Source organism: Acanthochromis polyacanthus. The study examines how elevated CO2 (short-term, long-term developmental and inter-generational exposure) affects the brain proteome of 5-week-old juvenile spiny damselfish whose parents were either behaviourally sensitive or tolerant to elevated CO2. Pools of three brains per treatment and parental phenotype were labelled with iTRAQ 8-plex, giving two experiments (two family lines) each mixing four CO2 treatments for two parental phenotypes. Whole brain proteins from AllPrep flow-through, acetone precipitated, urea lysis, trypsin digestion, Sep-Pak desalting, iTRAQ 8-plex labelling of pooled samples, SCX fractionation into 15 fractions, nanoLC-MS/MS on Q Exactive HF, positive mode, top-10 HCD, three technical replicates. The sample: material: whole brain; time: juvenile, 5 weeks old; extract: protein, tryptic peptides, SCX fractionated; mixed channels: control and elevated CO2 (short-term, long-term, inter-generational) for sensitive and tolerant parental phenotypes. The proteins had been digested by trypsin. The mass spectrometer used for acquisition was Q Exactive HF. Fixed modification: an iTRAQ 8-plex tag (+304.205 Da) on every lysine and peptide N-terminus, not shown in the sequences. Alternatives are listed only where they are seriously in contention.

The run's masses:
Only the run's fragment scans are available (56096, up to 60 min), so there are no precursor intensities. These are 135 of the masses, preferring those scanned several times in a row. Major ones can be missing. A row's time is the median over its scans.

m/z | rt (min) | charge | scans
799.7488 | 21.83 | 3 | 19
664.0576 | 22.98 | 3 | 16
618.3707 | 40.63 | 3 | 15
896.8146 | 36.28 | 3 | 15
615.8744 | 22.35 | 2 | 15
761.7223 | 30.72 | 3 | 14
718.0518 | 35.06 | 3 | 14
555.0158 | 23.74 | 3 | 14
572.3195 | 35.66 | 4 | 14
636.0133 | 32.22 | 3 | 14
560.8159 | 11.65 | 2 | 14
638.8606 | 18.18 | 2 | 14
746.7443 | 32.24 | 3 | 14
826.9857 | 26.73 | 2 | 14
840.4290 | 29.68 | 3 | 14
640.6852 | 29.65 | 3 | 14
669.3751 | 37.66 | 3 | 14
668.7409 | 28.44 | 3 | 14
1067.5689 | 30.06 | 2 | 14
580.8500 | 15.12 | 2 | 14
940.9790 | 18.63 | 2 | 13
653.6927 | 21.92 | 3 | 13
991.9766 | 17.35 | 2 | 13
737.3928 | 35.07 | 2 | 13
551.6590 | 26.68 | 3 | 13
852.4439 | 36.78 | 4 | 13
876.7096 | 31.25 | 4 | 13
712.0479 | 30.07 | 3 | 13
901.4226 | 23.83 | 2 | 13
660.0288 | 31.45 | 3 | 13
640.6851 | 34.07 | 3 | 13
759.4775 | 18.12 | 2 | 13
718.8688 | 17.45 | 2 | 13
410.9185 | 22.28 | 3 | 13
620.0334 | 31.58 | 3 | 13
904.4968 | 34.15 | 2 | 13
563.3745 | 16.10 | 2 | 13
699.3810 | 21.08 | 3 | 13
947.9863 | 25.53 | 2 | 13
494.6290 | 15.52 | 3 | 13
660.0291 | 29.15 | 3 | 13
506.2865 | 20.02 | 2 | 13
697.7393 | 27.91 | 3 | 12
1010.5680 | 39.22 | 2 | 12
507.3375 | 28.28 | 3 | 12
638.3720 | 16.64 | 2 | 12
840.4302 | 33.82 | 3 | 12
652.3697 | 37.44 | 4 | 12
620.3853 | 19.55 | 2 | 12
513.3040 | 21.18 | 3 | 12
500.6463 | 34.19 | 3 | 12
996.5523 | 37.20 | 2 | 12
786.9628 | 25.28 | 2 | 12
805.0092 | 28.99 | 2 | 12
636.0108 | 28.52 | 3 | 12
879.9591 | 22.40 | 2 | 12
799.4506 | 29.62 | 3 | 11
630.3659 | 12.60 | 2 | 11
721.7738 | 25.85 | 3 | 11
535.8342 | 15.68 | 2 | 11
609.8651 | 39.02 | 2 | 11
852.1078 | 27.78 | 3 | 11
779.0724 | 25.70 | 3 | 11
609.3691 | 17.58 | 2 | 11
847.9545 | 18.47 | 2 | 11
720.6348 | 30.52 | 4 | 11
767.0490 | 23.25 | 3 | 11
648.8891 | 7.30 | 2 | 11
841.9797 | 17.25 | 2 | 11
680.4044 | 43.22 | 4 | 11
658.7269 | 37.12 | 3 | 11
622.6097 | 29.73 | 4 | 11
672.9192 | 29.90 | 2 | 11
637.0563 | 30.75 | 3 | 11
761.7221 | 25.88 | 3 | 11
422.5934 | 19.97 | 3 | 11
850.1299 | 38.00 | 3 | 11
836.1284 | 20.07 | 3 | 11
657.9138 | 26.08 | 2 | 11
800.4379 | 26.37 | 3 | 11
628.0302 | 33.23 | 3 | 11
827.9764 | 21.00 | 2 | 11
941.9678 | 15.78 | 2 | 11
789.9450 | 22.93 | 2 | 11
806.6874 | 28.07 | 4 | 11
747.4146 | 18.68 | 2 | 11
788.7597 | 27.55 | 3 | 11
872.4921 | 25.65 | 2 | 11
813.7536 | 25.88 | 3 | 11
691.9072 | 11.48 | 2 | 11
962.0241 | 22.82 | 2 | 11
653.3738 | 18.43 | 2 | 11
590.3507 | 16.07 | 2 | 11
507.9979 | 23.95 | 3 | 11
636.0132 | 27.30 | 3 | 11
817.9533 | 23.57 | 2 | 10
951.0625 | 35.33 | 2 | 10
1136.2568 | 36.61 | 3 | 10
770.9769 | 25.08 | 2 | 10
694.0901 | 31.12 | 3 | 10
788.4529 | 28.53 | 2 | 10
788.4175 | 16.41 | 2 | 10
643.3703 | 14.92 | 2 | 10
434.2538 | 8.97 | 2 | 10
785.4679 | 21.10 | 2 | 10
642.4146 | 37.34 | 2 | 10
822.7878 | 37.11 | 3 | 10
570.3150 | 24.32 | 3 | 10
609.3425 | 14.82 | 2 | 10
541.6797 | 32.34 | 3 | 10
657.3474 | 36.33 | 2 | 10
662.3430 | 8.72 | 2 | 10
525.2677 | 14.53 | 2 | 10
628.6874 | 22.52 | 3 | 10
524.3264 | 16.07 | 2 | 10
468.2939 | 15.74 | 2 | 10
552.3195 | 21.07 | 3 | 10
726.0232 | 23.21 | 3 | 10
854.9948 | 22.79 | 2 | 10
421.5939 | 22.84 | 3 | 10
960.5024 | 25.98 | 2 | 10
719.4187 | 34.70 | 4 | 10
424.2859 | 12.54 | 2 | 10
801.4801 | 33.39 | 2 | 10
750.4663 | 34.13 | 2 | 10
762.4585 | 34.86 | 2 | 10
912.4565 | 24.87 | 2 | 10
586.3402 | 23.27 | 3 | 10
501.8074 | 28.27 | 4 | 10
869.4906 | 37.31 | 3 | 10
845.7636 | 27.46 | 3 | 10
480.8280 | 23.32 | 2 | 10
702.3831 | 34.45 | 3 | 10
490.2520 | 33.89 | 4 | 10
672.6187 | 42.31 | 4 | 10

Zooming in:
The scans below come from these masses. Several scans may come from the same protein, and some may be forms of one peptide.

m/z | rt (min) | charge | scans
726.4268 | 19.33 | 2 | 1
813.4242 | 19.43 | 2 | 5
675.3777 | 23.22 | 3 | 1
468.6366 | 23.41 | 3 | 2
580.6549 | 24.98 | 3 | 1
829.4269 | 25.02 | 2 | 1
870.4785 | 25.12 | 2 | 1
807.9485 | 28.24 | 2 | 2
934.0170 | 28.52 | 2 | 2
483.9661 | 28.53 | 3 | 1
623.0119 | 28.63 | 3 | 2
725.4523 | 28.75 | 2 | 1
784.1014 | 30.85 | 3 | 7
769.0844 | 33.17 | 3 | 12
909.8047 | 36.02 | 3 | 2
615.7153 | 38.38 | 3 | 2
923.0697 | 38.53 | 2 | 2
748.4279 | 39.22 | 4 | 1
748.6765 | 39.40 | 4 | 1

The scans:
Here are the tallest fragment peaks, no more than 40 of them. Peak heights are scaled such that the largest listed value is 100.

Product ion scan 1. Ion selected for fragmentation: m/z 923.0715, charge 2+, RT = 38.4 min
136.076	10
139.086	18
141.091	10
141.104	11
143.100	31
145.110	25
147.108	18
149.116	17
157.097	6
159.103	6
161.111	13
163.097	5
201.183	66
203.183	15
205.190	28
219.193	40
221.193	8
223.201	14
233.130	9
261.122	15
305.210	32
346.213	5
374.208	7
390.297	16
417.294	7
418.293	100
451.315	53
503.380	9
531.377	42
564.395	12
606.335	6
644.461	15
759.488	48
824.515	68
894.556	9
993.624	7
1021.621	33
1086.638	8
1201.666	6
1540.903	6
Hits:
1. LILDYVPYIK	confident
Source protein: Cytochrome b-c1 complex subunit 10-like (A0A3Q1EJZ3)
Assignments: 136.076 (Imm-Y) | 261.122 (int. PY) | 305.210 (intact tag) | 374.208 (int. PYI) | 390.297 (a1) | 418.293 (b1) | 451.315 (y1) | 503.380 (a2) | 531.377 (b2) | 564.395 (y2) | 644.461 (b3) | 759.488 (b4) | 824.515 (y4) | 993.624 (a6) | 1021.621 (b6) | 1086.638 (y6) | 1201.666 (y7)

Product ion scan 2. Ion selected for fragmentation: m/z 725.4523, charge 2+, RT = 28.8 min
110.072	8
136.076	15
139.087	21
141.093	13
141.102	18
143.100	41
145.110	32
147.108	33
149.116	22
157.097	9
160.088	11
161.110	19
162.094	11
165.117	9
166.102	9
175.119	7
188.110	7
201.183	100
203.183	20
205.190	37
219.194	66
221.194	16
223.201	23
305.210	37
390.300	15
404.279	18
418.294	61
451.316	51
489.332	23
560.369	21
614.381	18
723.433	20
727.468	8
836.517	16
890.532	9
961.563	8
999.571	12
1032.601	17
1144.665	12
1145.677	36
Hits:
1. IAAYLYK	confident
Source protein: Clathrin heavy chain (A0A3Q1EIR1)
Assignments: 136.076 (Imm-Y) | 305.210 (intact tag) | 390.300 (a1) | 418.294 (b1) | 451.316 (y1) | 489.332 (b2) | 560.369 (b3) | 614.381 (y2) | 723.433 (b4) | 727.468 (y3) | 836.517 (b5) | 890.532 (y4) | 961.563 (y5) | 999.571 (b6) | 1032.601 (y6)

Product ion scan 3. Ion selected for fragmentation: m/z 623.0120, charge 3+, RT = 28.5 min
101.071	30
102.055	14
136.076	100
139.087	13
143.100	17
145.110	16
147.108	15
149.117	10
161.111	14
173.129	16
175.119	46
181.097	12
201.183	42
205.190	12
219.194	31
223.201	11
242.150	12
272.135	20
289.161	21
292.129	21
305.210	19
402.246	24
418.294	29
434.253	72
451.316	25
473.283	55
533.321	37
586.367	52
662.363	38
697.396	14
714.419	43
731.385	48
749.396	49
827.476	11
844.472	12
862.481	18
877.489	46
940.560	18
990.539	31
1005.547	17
Hits:
1. EVESLQYQLAINR	confident
Source protein: Guanine nucleotide binding protein (G protein), gamma 13a (A0A3Q1ECE1)
Assignments: 101.071 (Imm-Q) | 102.055 (Imm-E) | 136.076 (Imm-Y) | 175.119 (y1) | 242.150 (int. LQ) | 272.135 (y2-NH3) | 289.161 (y2) | 292.129 (int. QY) | 305.210 (intact tag) | 402.246 (y3) | 434.253 (b1) | 473.283 (y4) | 533.321 (b2) | 586.367 (y5) | 662.363 (b3) | 697.396 (y6-NH3) | 714.419 (y6) | 731.385 (b4-H2O) | 749.396 (b4) | 844.472 (b5-H2O) | 862.481 (b5) | 877.489 (y7) | 990.539 (b6) | 1005.547 (y8)

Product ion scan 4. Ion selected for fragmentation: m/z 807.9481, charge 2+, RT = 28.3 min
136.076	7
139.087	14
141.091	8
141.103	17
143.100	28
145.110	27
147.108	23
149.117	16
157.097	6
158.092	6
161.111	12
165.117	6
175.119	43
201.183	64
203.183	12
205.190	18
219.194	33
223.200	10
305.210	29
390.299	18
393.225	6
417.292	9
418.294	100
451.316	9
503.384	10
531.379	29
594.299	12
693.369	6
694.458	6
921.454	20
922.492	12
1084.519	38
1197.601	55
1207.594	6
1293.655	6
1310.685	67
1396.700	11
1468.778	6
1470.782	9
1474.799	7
Hits:
1. LLYNNVSNFAR	confident
Source protein: Clathrin heavy chain (A0A3Q1EIR1)
Assignments: 136.076 (Imm-Y) | 158.092 (y1-NH3) | 175.119 (y1) | 305.210 (intact tag) | 390.299 (a1) | 393.225 (y3) | 418.294 (b1) | 503.384 (a2) | 531.379 (b2) | 594.299 (y5) | 693.369 (y6) | 921.454 (y8) | 1084.519 (y9) | 1197.601 (y10)

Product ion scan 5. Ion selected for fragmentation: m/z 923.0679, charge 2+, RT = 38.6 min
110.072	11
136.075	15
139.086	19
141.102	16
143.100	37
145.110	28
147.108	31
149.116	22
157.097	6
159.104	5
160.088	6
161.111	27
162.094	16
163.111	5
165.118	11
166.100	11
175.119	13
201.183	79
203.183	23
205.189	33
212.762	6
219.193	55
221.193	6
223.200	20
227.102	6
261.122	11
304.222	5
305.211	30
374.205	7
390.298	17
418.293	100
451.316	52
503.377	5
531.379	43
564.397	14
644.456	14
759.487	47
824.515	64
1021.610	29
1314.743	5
Same precursor as scan 1 and at about the same time. Recurring here: that scan's b1, b2, b3, b4, b6, y1, y2 and y4.
Hits:
1. LILDYVPYIK	confident
Source protein: Cytochrome b-c1 complex subunit 10-like (A0A3Q1EJZ3)
Assignments: 136.075 (Imm-Y) | 261.122 (int. PY) | 305.211 (intact tag) | 374.205 (int. PYI) | 390.298 (a1) | 418.293 (b1) | 451.316 (y1) | 503.377 (a2) | 531.379 (b2) | 564.397 (y2) | 644.456 (b3) | 759.487 (b4) | 824.515 (y4) | 1021.610 (b6) | 1314.743 (y8)

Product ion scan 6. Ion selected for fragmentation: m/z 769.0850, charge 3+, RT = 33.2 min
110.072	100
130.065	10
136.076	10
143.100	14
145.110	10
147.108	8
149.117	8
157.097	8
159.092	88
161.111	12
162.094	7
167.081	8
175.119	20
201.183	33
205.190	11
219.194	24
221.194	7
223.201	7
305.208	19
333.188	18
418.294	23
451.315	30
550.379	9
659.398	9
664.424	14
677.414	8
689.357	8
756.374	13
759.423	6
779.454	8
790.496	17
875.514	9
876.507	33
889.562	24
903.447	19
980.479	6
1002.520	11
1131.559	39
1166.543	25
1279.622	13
Hits:
1. LASTLVHLGEYQAAVDSAR	confident
Source protein: Clathrin heavy chain (A0A3Q1EIR1)
Assignments: 110.072 (Imm-H) | 136.076 (Imm-Y) | 175.119 (y1) | 333.188 (y3) | 418.294 (b1) | 659.398 (b4-H2O) | 677.414 (b4) | 689.357 (y7) | 790.496 (b5) | 889.562 (b6) | 980.479 (y9) | 1166.543 (y11) | 1279.622 (y12)
Likely co-fragmented peptide: NSSYFVEWIPNNVK (3+, m/z 769.08): 451.315 (y1) | 664.424 (y3) | 903.447 (b5) | 1002.520 (b6) | 1131.559 (b7)

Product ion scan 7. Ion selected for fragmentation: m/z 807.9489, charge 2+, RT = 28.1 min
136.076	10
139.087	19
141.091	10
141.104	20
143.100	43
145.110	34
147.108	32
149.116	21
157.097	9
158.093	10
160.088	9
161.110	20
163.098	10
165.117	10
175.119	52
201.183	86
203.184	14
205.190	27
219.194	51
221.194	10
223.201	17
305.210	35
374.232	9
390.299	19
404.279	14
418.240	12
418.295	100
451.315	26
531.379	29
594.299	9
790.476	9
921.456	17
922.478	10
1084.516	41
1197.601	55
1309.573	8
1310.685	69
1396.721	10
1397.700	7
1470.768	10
The same precursor as scan 4 and at about the same time. Recurring here: scan 4's b1, b2, y1, y5, y8, y9 and y10.
Hits:
1. LLYNNVSNFAR	confident
Source protein: Clathrin heavy chain (A0A3Q1EIR1)
Assignments: 136.076 (Imm-Y) | 158.093 (y1-NH3) | 175.119 (y1) | 305.210 (intact tag) | 390.299 (a1) | 418.295 (b1) | 531.379 (b2) | 594.299 (y5) | 790.476 (b4-H2O) | 921.456 (y8) | 1084.516 (y9) | 1197.601 (y10)

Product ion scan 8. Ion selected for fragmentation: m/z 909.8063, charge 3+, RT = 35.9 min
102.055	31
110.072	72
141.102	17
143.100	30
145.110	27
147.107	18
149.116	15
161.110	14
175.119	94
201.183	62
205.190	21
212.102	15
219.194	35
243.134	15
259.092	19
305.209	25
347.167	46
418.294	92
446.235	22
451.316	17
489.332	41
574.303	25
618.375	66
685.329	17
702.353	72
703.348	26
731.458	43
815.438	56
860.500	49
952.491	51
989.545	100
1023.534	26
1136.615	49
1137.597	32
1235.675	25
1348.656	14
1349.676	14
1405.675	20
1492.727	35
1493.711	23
Hits:
1. LAELEEFVSGPNNAHIQQVGDR	confident
Source protein: Clathrin heavy chain (A0A3Q1EIR1)
Assignments: 102.055 (Imm-E) | 110.072 (Imm-H) | 175.119 (y1) | 212.102 (int. PN) | 243.134 (int. EL) | 259.092 (int. EE) | 347.167 (y3) | 418.294 (b1) | 446.235 (y4) | 489.332 (b2) | 574.303 (y5) | 618.375 (b3) | 685.329 (y6-NH3) | 702.353 (y6) | 703.348 (y13^2) | 731.458 (b4) | 815.438 (y7) | 860.500 (b5) | 952.491 (y8) | 989.545 (b6) | 1023.534 (y9) | 1136.615 (b7) | 1235.675 (b8) | 1348.656 (y12) | 1405.675 (y13) | 1492.727 (y14)

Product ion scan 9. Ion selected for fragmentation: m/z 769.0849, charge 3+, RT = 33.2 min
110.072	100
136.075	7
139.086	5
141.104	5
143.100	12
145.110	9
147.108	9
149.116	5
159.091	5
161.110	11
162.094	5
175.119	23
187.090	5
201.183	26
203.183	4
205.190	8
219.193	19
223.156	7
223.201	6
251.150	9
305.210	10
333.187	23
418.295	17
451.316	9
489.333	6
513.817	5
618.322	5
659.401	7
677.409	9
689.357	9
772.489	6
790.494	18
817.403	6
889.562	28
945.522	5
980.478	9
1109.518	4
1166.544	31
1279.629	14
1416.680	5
The same precursor as scan 6 and at about the same time. Recurring here: scan 6's b5, b6, y1, y3, y7, y9, y11 and y12.
Hits:
1. LASTLVHLGEYQAAVDSAR	confident
Source protein: Clathrin heavy chain (A0A3Q1EIR1)
Assignments: 110.072 (Imm-H) | 136.075 (Imm-Y) | 175.119 (y1) | 223.156 (int. HL-CO) | 251.150 (int. HL) | 305.210 (intact tag) | 333.187 (y3) | 418.295 (b1) | 489.333 (b2) | 513.817 (b7^2) | 618.322 (y6) | 659.401 (b4-H2O) | 677.409 (b4) | 689.357 (y7) | 772.489 (b5-H2O) | 790.494 (b5) | 817.403 (y8) | 889.562 (b6) | 980.478 (y9) | 1109.518 (y10) | 1166.544 (y11) | 1279.629 (y12) | 1416.680 (y13)

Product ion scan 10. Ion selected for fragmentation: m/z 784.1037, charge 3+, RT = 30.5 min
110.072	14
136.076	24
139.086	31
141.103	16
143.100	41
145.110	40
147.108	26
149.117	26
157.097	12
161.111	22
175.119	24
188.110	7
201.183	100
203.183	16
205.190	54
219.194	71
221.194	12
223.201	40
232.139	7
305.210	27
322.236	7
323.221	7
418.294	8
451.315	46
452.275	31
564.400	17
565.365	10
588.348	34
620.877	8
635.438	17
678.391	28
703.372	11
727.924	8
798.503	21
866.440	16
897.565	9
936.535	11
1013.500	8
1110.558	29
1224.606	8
Hits:
1. FLKENPFYDSAVVGR	confident
Source protein: Clathrin heavy chain (A0A3Q1EIR1)
Assignments: 136.076 (Imm-Y) | 175.119 (y1) | 232.139 (y2) | 305.210 (intact tag) | 452.275 (b1) | 565.365 (b2) | 588.348 (y6) | 620.877 (b5^2) | 703.372 (y7) | 866.440 (y8) | 1013.500 (y9) | 1110.558 (y10) | 1224.606 (y11)

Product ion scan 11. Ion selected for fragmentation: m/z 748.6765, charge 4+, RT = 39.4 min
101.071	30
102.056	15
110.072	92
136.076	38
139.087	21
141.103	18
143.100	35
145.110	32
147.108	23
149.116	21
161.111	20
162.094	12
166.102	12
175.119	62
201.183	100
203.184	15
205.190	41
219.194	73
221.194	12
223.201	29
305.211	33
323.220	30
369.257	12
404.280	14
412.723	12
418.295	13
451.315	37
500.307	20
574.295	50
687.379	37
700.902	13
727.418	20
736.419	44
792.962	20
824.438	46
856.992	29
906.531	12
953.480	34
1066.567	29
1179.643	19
Hits:
1. KFDVNTSAIQVLIEHIGNLDR picked at isotope +1	confident
Source protein: Clathrin heavy chain (A0A3Q1EIR1)
Assignments: 101.071 (Imm-Q) | 102.056 (Imm-E) | 110.072 (Imm-H) | 175.119 (y1) | 305.211 (intact tag) | 369.257 (b1^2) | 412.723 (y7^2) | 500.307 (b3^2) | 574.295 (y5) | 687.379 (y6) | 700.902 (b7^2) | 727.418 (b8-H2O^2) | 736.419 (b8^2) | 792.962 (b9^2) | 824.438 (y7) | 856.992 (b10^2) | 906.531 (b11^2) | 953.480 (y8) | 1066.567 (y9) | 1179.643 (y10)

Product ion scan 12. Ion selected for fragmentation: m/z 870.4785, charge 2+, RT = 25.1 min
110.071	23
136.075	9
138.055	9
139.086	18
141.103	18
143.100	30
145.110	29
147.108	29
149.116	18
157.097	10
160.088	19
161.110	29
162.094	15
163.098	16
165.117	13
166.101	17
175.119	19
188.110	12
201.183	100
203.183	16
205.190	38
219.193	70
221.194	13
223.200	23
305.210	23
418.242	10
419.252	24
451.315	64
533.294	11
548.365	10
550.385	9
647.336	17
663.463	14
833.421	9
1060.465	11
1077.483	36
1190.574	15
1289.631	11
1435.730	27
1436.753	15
Hits:
1. NNNWEDLVK	confident
Source protein: Clathrin heavy chain (A0A3Q1EIR1)
Assignments: 305.210 (intact tag) | 419.252 (b1) | 451.315 (y1) | 533.294 (b2) | 550.385 (y2) | 647.336 (b3) | 663.463 (y3) | 833.421 (b4) | 1060.465 (b6-NH3) | 1077.483 (b6) | 1190.574 (b7) | 1289.631 (b8)

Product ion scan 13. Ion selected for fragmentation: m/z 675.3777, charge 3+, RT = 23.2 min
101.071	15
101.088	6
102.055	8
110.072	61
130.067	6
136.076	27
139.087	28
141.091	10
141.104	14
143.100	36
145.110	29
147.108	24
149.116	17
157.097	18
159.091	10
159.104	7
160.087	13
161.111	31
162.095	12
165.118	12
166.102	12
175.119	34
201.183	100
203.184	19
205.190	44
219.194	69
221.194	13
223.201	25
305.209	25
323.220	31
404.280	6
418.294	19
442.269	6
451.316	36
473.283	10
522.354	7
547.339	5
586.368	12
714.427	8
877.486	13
Hits:
1. REVESLQYQLAINR picked at isotope +1	leaning
Source protein: Guanine nucleotide binding protein (G protein), gamma 13a (A0A3Q1ECE1), if the peptide is right
Assignments: 101.071 (Imm-Q) | 102.055 (Imm-E) | 136.076 (Imm-Y) | 175.119 (y1) | 473.283 (y4) | 586.368 (y5) | 714.427 (y6) | 877.486 (y7)

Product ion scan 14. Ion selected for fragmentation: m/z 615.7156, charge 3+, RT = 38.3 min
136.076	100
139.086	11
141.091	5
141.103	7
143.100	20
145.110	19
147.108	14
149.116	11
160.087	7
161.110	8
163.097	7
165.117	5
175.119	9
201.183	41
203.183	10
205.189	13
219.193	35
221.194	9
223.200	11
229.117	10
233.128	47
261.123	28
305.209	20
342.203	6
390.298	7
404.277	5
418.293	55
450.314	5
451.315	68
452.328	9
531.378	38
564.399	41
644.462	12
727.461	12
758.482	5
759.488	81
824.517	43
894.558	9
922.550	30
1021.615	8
Same neutral mass as scan 1, at another charge and at about the same time. Shared peaks include scan 1's b1, b2, b3, b4, b6, y1, y2 and y4.
Hits:
1. LILDYVPYIK	confident
Source protein: Cytochrome b-c1 complex subunit 10-like (A0A3Q1EJZ3)
Assignments: 136.076 (Imm-Y) | 229.117 (int. LD) | 233.128 (int. PY-CO) | 261.123 (int. PY) | 305.209 (intact tag) | 342.203 (int. ILD) | 390.298 (a1) | 418.293 (b1) | 451.315 (y1) | 531.378 (b2) | 564.399 (y2) | 644.462 (b3) | 727.461 (y3) | 759.488 (b4) | 824.517 (y4) | 894.558 (a5) | 922.550 (b5) | 1021.615 (b6)

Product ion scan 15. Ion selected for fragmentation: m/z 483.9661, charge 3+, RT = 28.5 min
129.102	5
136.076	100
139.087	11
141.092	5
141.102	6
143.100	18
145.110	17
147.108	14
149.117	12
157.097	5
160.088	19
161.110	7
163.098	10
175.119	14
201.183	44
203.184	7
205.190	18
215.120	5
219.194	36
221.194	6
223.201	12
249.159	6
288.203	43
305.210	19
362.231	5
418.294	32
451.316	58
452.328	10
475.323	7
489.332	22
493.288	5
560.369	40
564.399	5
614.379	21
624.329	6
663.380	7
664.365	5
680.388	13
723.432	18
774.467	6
Same neutral mass as scan 2, at another charge and at about the same time. Shared peaks include that scan's b1, b2, b3, b4, y1 and y2.
Hits:
1. IAAYLYK	confident
Source protein: Clathrin heavy chain (A0A3Q1EIR1)
Assignments: 136.076 (Imm-Y) | 305.210 (intact tag) | 418.294 (b1) | 451.316 (y1) | 489.332 (b2) | 560.369 (b3) | 614.379 (y2) | 723.432 (b4)

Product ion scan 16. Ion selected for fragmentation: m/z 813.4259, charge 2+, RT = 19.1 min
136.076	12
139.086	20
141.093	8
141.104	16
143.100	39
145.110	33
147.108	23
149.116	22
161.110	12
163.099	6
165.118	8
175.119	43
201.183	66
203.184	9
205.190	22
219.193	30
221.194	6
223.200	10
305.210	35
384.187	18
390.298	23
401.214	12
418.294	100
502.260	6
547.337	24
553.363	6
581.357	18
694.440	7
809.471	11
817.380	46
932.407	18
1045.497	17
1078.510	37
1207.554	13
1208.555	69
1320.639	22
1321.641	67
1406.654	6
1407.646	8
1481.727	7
Hits:
1. IYIDSNNTPER	confident
Source protein: Clathrin heavy chain (A0A3Q1EIR1)
Assignments: 136.076 (Imm-Y) | 175.119 (y1) | 384.187 (y3-NH3) | 390.298 (a1) | 401.214 (y3) | 418.294 (b1) | 502.260 (y4) | 553.363 (a2) | 581.357 (b2) | 694.440 (b3) | 809.471 (b4) | 817.380 (y7) | 932.407 (y8) | 1045.497 (y9) | 1208.555 (y10)

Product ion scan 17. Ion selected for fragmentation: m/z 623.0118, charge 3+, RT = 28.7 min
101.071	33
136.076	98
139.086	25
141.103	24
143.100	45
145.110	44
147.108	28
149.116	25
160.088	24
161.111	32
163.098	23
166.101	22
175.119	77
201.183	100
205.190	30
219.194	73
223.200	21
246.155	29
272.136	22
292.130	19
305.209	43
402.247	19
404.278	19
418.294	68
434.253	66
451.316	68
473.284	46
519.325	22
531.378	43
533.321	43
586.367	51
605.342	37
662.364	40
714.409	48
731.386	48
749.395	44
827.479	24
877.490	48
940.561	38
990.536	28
Same precursor as scan 3 and at about the same time. Recurring here: scan 3's b3, b4, b6, y1, y3, y4, y5 and y7.
Hits:
1. EVESLQYQLAINR	confident
Source protein: Guanine nucleotide binding protein (G protein), gamma 13a (A0A3Q1ECE1)
Assignments: 101.071 (Imm-Q) | 136.076 (Imm-Y) | 175.119 (y1) | 272.136 (y2-NH3) | 305.209 (intact tag) | 402.247 (y3) | 434.253 (b1) | 473.284 (y4) | 533.321 (b2) | 586.367 (y5) | 662.364 (b3) | 731.386 (b4-H2O) | 749.395 (b4) | 877.490 (y7) | 990.536 (b6)

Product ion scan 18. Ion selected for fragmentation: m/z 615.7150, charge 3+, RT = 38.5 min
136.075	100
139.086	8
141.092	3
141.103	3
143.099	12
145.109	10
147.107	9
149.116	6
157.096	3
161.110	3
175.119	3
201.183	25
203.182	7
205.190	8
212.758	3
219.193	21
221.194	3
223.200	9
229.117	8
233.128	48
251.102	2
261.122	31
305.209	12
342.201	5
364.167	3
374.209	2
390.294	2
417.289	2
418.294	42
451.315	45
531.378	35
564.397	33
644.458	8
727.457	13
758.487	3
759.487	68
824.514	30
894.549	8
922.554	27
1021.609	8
The same precursor as scan 14 and at about the same time. Shared peaks include that scan's b3, b4, b5, b6, y1, y2, y3 and y4.
Hits:
1. LILDYVPYIK	confident
Source protein: Cytochrome b-c1 complex subunit 10-like (A0A3Q1EJZ3)
Assignments: 136.075 (Imm-Y) | 229.117 (int. LD) | 233.128 (int. PY-CO) | 261.122 (int. PY) | 305.209 (intact tag) | 342.201 (int. ILD) | 390.294 (a1) | 418.294 (b1) | 451.315 (y1) | 531.378 (b2) | 564.397 (y2) | 644.458 (b3) | 727.457 (y3) | 759.487 (b4) | 824.514 (y4) | 894.549 (a5) | 922.554 (b5) | 1021.609 (b6)

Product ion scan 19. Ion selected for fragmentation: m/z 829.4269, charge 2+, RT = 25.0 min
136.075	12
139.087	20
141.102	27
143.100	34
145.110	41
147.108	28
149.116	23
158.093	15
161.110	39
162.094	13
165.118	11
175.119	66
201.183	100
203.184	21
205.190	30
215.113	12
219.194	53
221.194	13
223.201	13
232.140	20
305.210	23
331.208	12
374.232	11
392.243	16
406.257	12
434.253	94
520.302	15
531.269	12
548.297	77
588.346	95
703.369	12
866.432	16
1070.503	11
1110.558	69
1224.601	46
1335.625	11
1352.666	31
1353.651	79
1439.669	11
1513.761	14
Compared with scan 10, the neutral mass is about 692.45 Da lighter. The peaks in common include that scan's y1, y2, y6, y7, y8, y10 and y11.
Hits:
1. ENPFYDSAVVGR	confident
Source protein: Clathrin heavy chain (A0A3Q1EIR1)
Assignments: 136.075 (Imm-Y) | 158.093 (y1-NH3) | 175.119 (y1) | 215.113 (y2-NH3) | 232.140 (y2) | 305.210 (intact tag) | 331.208 (y3) | 406.257 (a1) | 434.253 (b1) | 520.302 (a2) | 531.269 (b2-NH3) | 548.297 (b2) | 588.346 (y6) | 703.369 (y7) | 866.432 (y8) | 1070.503 (b6) | 1110.558 (y10) | 1224.601 (y11)

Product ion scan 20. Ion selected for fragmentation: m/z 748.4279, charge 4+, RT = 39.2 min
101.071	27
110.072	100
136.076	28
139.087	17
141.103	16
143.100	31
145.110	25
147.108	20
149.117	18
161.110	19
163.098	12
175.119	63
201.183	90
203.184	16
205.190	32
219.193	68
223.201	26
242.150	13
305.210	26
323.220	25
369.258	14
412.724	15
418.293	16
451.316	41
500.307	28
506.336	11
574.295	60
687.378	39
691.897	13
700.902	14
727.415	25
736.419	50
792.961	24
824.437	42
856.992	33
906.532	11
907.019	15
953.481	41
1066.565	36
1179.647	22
Hits:
1. KFDVNTSAIQVLIEHIGNLDR	confident
Source protein: Clathrin heavy chain (A0A3Q1EIR1)
Assignments: 101.071 (Imm-Q) | 110.072 (Imm-H) | 175.119 (y1) | 242.150 (int. IQ) | 305.210 (intact tag) | 369.258 (b1^2) | 412.724 (y7^2) | 500.307 (b3^2) | 574.295 (y5) | 687.378 (y6) | 691.897 (b7-H2O^2) | 700.902 (b7^2) | 727.415 (b8-H2O^2) | 736.419 (b8^2) | 792.961 (b9^2) | 824.437 (y7) | 856.992 (b10^2) | 906.532 (b11^2) | 953.481 (y8) | 1066.565 (y9) | 1179.647 (y10)

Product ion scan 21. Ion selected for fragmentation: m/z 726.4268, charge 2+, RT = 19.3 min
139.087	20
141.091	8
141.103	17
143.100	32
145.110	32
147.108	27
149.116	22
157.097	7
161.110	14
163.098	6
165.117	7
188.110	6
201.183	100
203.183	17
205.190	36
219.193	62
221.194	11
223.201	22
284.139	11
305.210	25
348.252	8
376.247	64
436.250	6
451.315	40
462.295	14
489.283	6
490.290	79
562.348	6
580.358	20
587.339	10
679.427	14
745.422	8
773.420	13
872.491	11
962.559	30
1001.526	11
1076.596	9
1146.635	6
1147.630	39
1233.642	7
Hits:
1. ANPWVEK	confident
Source protein: Guanine nucleotide binding protein (G protein), gamma 13a (A0A3Q1ECE1)
Assignments: 305.210 (intact tag) | 348.252 (a1) | 376.247 (b1) | 451.315 (y1) | 462.295 (a2) | 490.290 (b2) | 562.348 (y2-H2O) | 580.358 (y2) | 587.339 (b3) | 679.427 (y3) | 745.422 (a4) | 773.420 (b4) | 872.491 (b5) | 962.559 (y5) | 1001.526 (b6) | 1076.596 (y6)

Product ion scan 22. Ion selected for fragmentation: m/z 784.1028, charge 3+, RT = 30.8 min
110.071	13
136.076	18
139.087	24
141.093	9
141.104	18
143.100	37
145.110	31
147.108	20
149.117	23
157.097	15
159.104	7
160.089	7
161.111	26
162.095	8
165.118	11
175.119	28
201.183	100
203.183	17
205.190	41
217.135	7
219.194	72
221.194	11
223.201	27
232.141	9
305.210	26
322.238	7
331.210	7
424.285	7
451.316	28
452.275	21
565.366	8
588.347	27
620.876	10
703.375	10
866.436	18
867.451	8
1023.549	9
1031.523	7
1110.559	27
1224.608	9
Same precursor as scan 10 and at about the same time. Recurring here: scan 10's b5^2, y1, y2, y6, y7, y8, y10 and y11.
Hits:
1. FLKENPFYDSAVVGR	confident
Source protein: Clathrin heavy chain (A0A3Q1EIR1)
Assignments: 136.076 (Imm-Y) | 175.119 (y1) | 232.141 (y2) | 305.210 (intact tag) | 331.210 (y3) | 424.285 (a1) | 452.275 (b1) | 565.366 (b2) | 588.347 (y6) | 620.876 (b5^2) | 703.375 (y7) | 866.436 (y8) | 1110.559 (y10) | 1224.608 (y11)

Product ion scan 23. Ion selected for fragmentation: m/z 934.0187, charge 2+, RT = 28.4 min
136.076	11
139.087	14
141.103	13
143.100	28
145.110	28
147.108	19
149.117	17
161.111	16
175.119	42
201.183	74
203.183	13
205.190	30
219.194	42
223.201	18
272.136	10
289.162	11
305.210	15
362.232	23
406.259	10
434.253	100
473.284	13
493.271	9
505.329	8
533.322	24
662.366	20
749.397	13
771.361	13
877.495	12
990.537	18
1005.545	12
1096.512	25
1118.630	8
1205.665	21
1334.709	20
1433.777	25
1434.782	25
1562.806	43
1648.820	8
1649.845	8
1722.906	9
The same neutral mass as scan 3, in a different charge state and at about the same time. The peaks in common include that scan's b3, b4, b6, y1, y2, y4, y7 and y8.
Hits:
1. EVESLQYQLAINR	confident
Source protein: Guanine nucleotide binding protein (G protein), gamma 13a (A0A3Q1ECE1)
Assignments: 136.076 (Imm-Y) | 175.119 (y1) | 272.136 (y2-NH3) | 289.162 (y2) | 305.210 (intact tag) | 406.259 (a1) | 434.253 (b1) | 473.284 (y4) | 505.329 (a2) | 533.322 (b2) | 662.366 (b3) | 749.397 (b4) | 877.495 (y7) | 990.537 (b6) | 1005.545 (y8) | 1118.630 (y9) | 1205.665 (y10) | 1334.709 (y11) | 1433.777 (y12) | 1434.782 (y12 M+1)

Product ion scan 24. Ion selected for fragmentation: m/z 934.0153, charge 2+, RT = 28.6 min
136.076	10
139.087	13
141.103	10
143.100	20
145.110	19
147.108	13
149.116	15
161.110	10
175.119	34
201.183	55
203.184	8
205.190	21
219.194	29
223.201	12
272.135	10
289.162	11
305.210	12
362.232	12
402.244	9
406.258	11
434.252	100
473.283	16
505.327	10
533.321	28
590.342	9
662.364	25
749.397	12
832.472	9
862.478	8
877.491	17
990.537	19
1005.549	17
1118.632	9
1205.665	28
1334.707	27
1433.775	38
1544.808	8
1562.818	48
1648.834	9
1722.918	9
The same neutral mass as scan 3, at another charge and at about the same time. Shared peaks include scan 3's b5, b6, y1, y2, y3, y4, y7 and y8.
Hits:
1. EVESLQYQLAINR	confident
Source protein: Guanine nucleotide binding protein (G protein), gamma 13a (A0A3Q1ECE1)
Assignments: 136.076 (Imm-Y) | 175.119 (y1) | 272.135 (y2-NH3) | 289.162 (y2) | 305.210 (intact tag) | 402.244 (y3) | 406.258 (a1) | 434.252 (b1) | 473.283 (y4) | 505.327 (a2) | 533.321 (b2) | 662.364 (b3) | 749.397 (b4) | 862.478 (b5) | 877.491 (y7) | 990.537 (b6) | 1005.549 (y8) | 1118.632 (y9) | 1205.665 (y10) | 1334.707 (y11) | 1433.775 (y12)

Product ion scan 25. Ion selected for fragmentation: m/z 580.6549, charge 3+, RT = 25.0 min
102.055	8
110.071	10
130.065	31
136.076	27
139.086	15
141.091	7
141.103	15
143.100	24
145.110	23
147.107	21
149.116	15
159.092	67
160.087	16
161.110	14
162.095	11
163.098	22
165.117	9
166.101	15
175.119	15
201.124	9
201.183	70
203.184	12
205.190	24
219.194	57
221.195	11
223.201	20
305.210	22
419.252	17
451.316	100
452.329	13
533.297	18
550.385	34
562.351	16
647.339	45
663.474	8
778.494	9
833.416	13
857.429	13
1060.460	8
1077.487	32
The same neutral mass as scan 12, at another charge and at about the same time. The peaks in common include scan 12's b1, b2, b3, b4, b6, y1, y2 and y3.
Hits:
1. NNNWEDLVK	confident
Source protein: Clathrin heavy chain (A0A3Q1EIR1)
Assignments: 102.055 (Imm-E) | 159.092 (Imm-W) | 305.210 (intact tag) | 419.252 (b1) | 451.316 (y1) | 533.297 (b2) | 550.385 (y2) | 647.339 (b3) | 663.474 (y3) | 778.494 (y4) | 833.416 (b4) | 1060.460 (b6-NH3) | 1077.487 (b6)

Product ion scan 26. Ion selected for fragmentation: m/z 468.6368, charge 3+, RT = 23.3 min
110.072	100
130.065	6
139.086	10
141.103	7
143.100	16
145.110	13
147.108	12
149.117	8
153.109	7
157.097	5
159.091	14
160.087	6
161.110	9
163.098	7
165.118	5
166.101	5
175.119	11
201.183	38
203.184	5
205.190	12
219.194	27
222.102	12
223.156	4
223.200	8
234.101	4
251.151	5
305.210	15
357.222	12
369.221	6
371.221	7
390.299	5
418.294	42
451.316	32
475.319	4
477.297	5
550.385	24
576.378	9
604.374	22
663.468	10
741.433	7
Hits: unassigned

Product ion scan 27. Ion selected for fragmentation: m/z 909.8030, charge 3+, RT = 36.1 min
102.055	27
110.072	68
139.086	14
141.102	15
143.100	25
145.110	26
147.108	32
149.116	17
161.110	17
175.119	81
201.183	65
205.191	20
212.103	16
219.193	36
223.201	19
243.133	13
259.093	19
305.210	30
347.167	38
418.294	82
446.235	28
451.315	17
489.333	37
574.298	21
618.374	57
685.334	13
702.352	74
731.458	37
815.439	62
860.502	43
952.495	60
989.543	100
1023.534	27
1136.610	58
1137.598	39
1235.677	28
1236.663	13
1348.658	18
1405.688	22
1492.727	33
The same precursor as scan 8 and at about the same time. The peaks in common include that scan's y5, y6, y7, y8, y9, y12, y13 and y14.
Hits:
1. LAELEEFVSGPNNAHIQQVGDR	confident
Source protein: Clathrin heavy chain (A0A3Q1EIR1)
Assignments: 102.055 (Imm-E) | 110.072 (Imm-H) | 175.119 (y1) | 212.103 (int. PN) | 243.133 (int. EL) | 259.093 (int. EE) | 305.210 (intact tag) | 347.167 (y3) | 418.294 (b1) | 446.235 (y4) | 489.333 (b2) | 574.298 (y5) | 618.374 (b3) | 685.334 (y6-NH3) | 702.352 (y6) | 731.458 (b4) | 815.439 (y7) | 860.502 (b5) | 952.495 (y8) | 989.543 (b6) | 1023.534 (y9) | 1136.610 (b7) | 1235.677 (b8) | 1348.658 (y12) | 1405.688 (y13) | 1492.727 (y14)

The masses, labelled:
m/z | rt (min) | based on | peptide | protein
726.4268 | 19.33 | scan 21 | ANPWVEK | Guanine nucleotide binding protein (G protein), gamma 13a (A0A3Q1ECE1)
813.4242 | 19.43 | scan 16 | IYIDSNNTPER | Clathrin heavy chain (A0A3Q1EIR1)
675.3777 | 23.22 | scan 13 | REVESLQYQLAINR picked at isotope +1 (uncertain) | Guanine nucleotide binding protein (G protein), gamma 13a (A0A3Q1ECE1), if the peptide is right
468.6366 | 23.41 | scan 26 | not assigned | -
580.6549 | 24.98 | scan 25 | NNNWEDLVK | Clathrin heavy chain (A0A3Q1EIR1)
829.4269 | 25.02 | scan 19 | ENPFYDSAVVGR | Clathrin heavy chain (A0A3Q1EIR1)
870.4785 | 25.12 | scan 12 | NNNWEDLVK | Clathrin heavy chain (A0A3Q1EIR1)
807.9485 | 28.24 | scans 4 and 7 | LLYNNVSNFAR | Clathrin heavy chain (A0A3Q1EIR1)
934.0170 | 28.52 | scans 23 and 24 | EVESLQYQLAINR | Guanine nucleotide binding protein (G protein), gamma 13a (A0A3Q1ECE1)
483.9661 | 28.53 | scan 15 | IAAYLYK | Clathrin heavy chain (A0A3Q1EIR1)
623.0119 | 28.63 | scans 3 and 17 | EVESLQYQLAINR | Guanine nucleotide binding protein (G protein), gamma 13a (A0A3Q1ECE1)
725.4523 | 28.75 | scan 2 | IAAYLYK | Clathrin heavy chain (A0A3Q1EIR1)
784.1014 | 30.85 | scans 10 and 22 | FLKENPFYDSAVVGR | Clathrin heavy chain (A0A3Q1EIR1)
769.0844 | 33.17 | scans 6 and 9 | LASTLVHLGEYQAAVDSAR | Clathrin heavy chain (A0A3Q1EIR1)
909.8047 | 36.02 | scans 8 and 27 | LAELEEFVSGPNNAHIQQVGDR | Clathrin heavy chain (A0A3Q1EIR1)
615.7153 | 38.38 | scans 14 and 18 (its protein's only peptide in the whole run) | LILDYVPYIK | Cytochrome b-c1 complex subunit 10-like (A0A3Q1EJZ3) (rests on one peptide)
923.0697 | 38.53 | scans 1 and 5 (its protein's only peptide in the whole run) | LILDYVPYIK | Cytochrome b-c1 complex subunit 10-like (A0A3Q1EJZ3) (rests on one peptide)
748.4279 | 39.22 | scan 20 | KFDVNTSAIQVLIEHIGNLDR | Clathrin heavy chain (A0A3Q1EIR1)
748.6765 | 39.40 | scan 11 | KFDVNTSAIQVLIEHIGNLDR picked at isotope +1 | Clathrin heavy chain (A0A3Q1EIR1)

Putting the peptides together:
- Scans 2, 4, 6, 7, 8, 9, 10, 11, 12, 15, 16, 19, 20, 22, 25 and 27: 9 peptides of Clathrin heavy chain (A0A3Q1EIR1). These scans cover residues 882-907, 1074-1094, 1147-1155, 1183-1204, 1216-1245 and 1510-1516 of its 1684 residues.
- Scans 3, 17, 21, 23 and 24: 2 peptides of Guanine nucleotide binding protein (G protein), gamma 13a (A0A3Q1ECE1). These scans cover residues 12-24 and 55-61 of its 67 residues. Scan 13 may belong here too.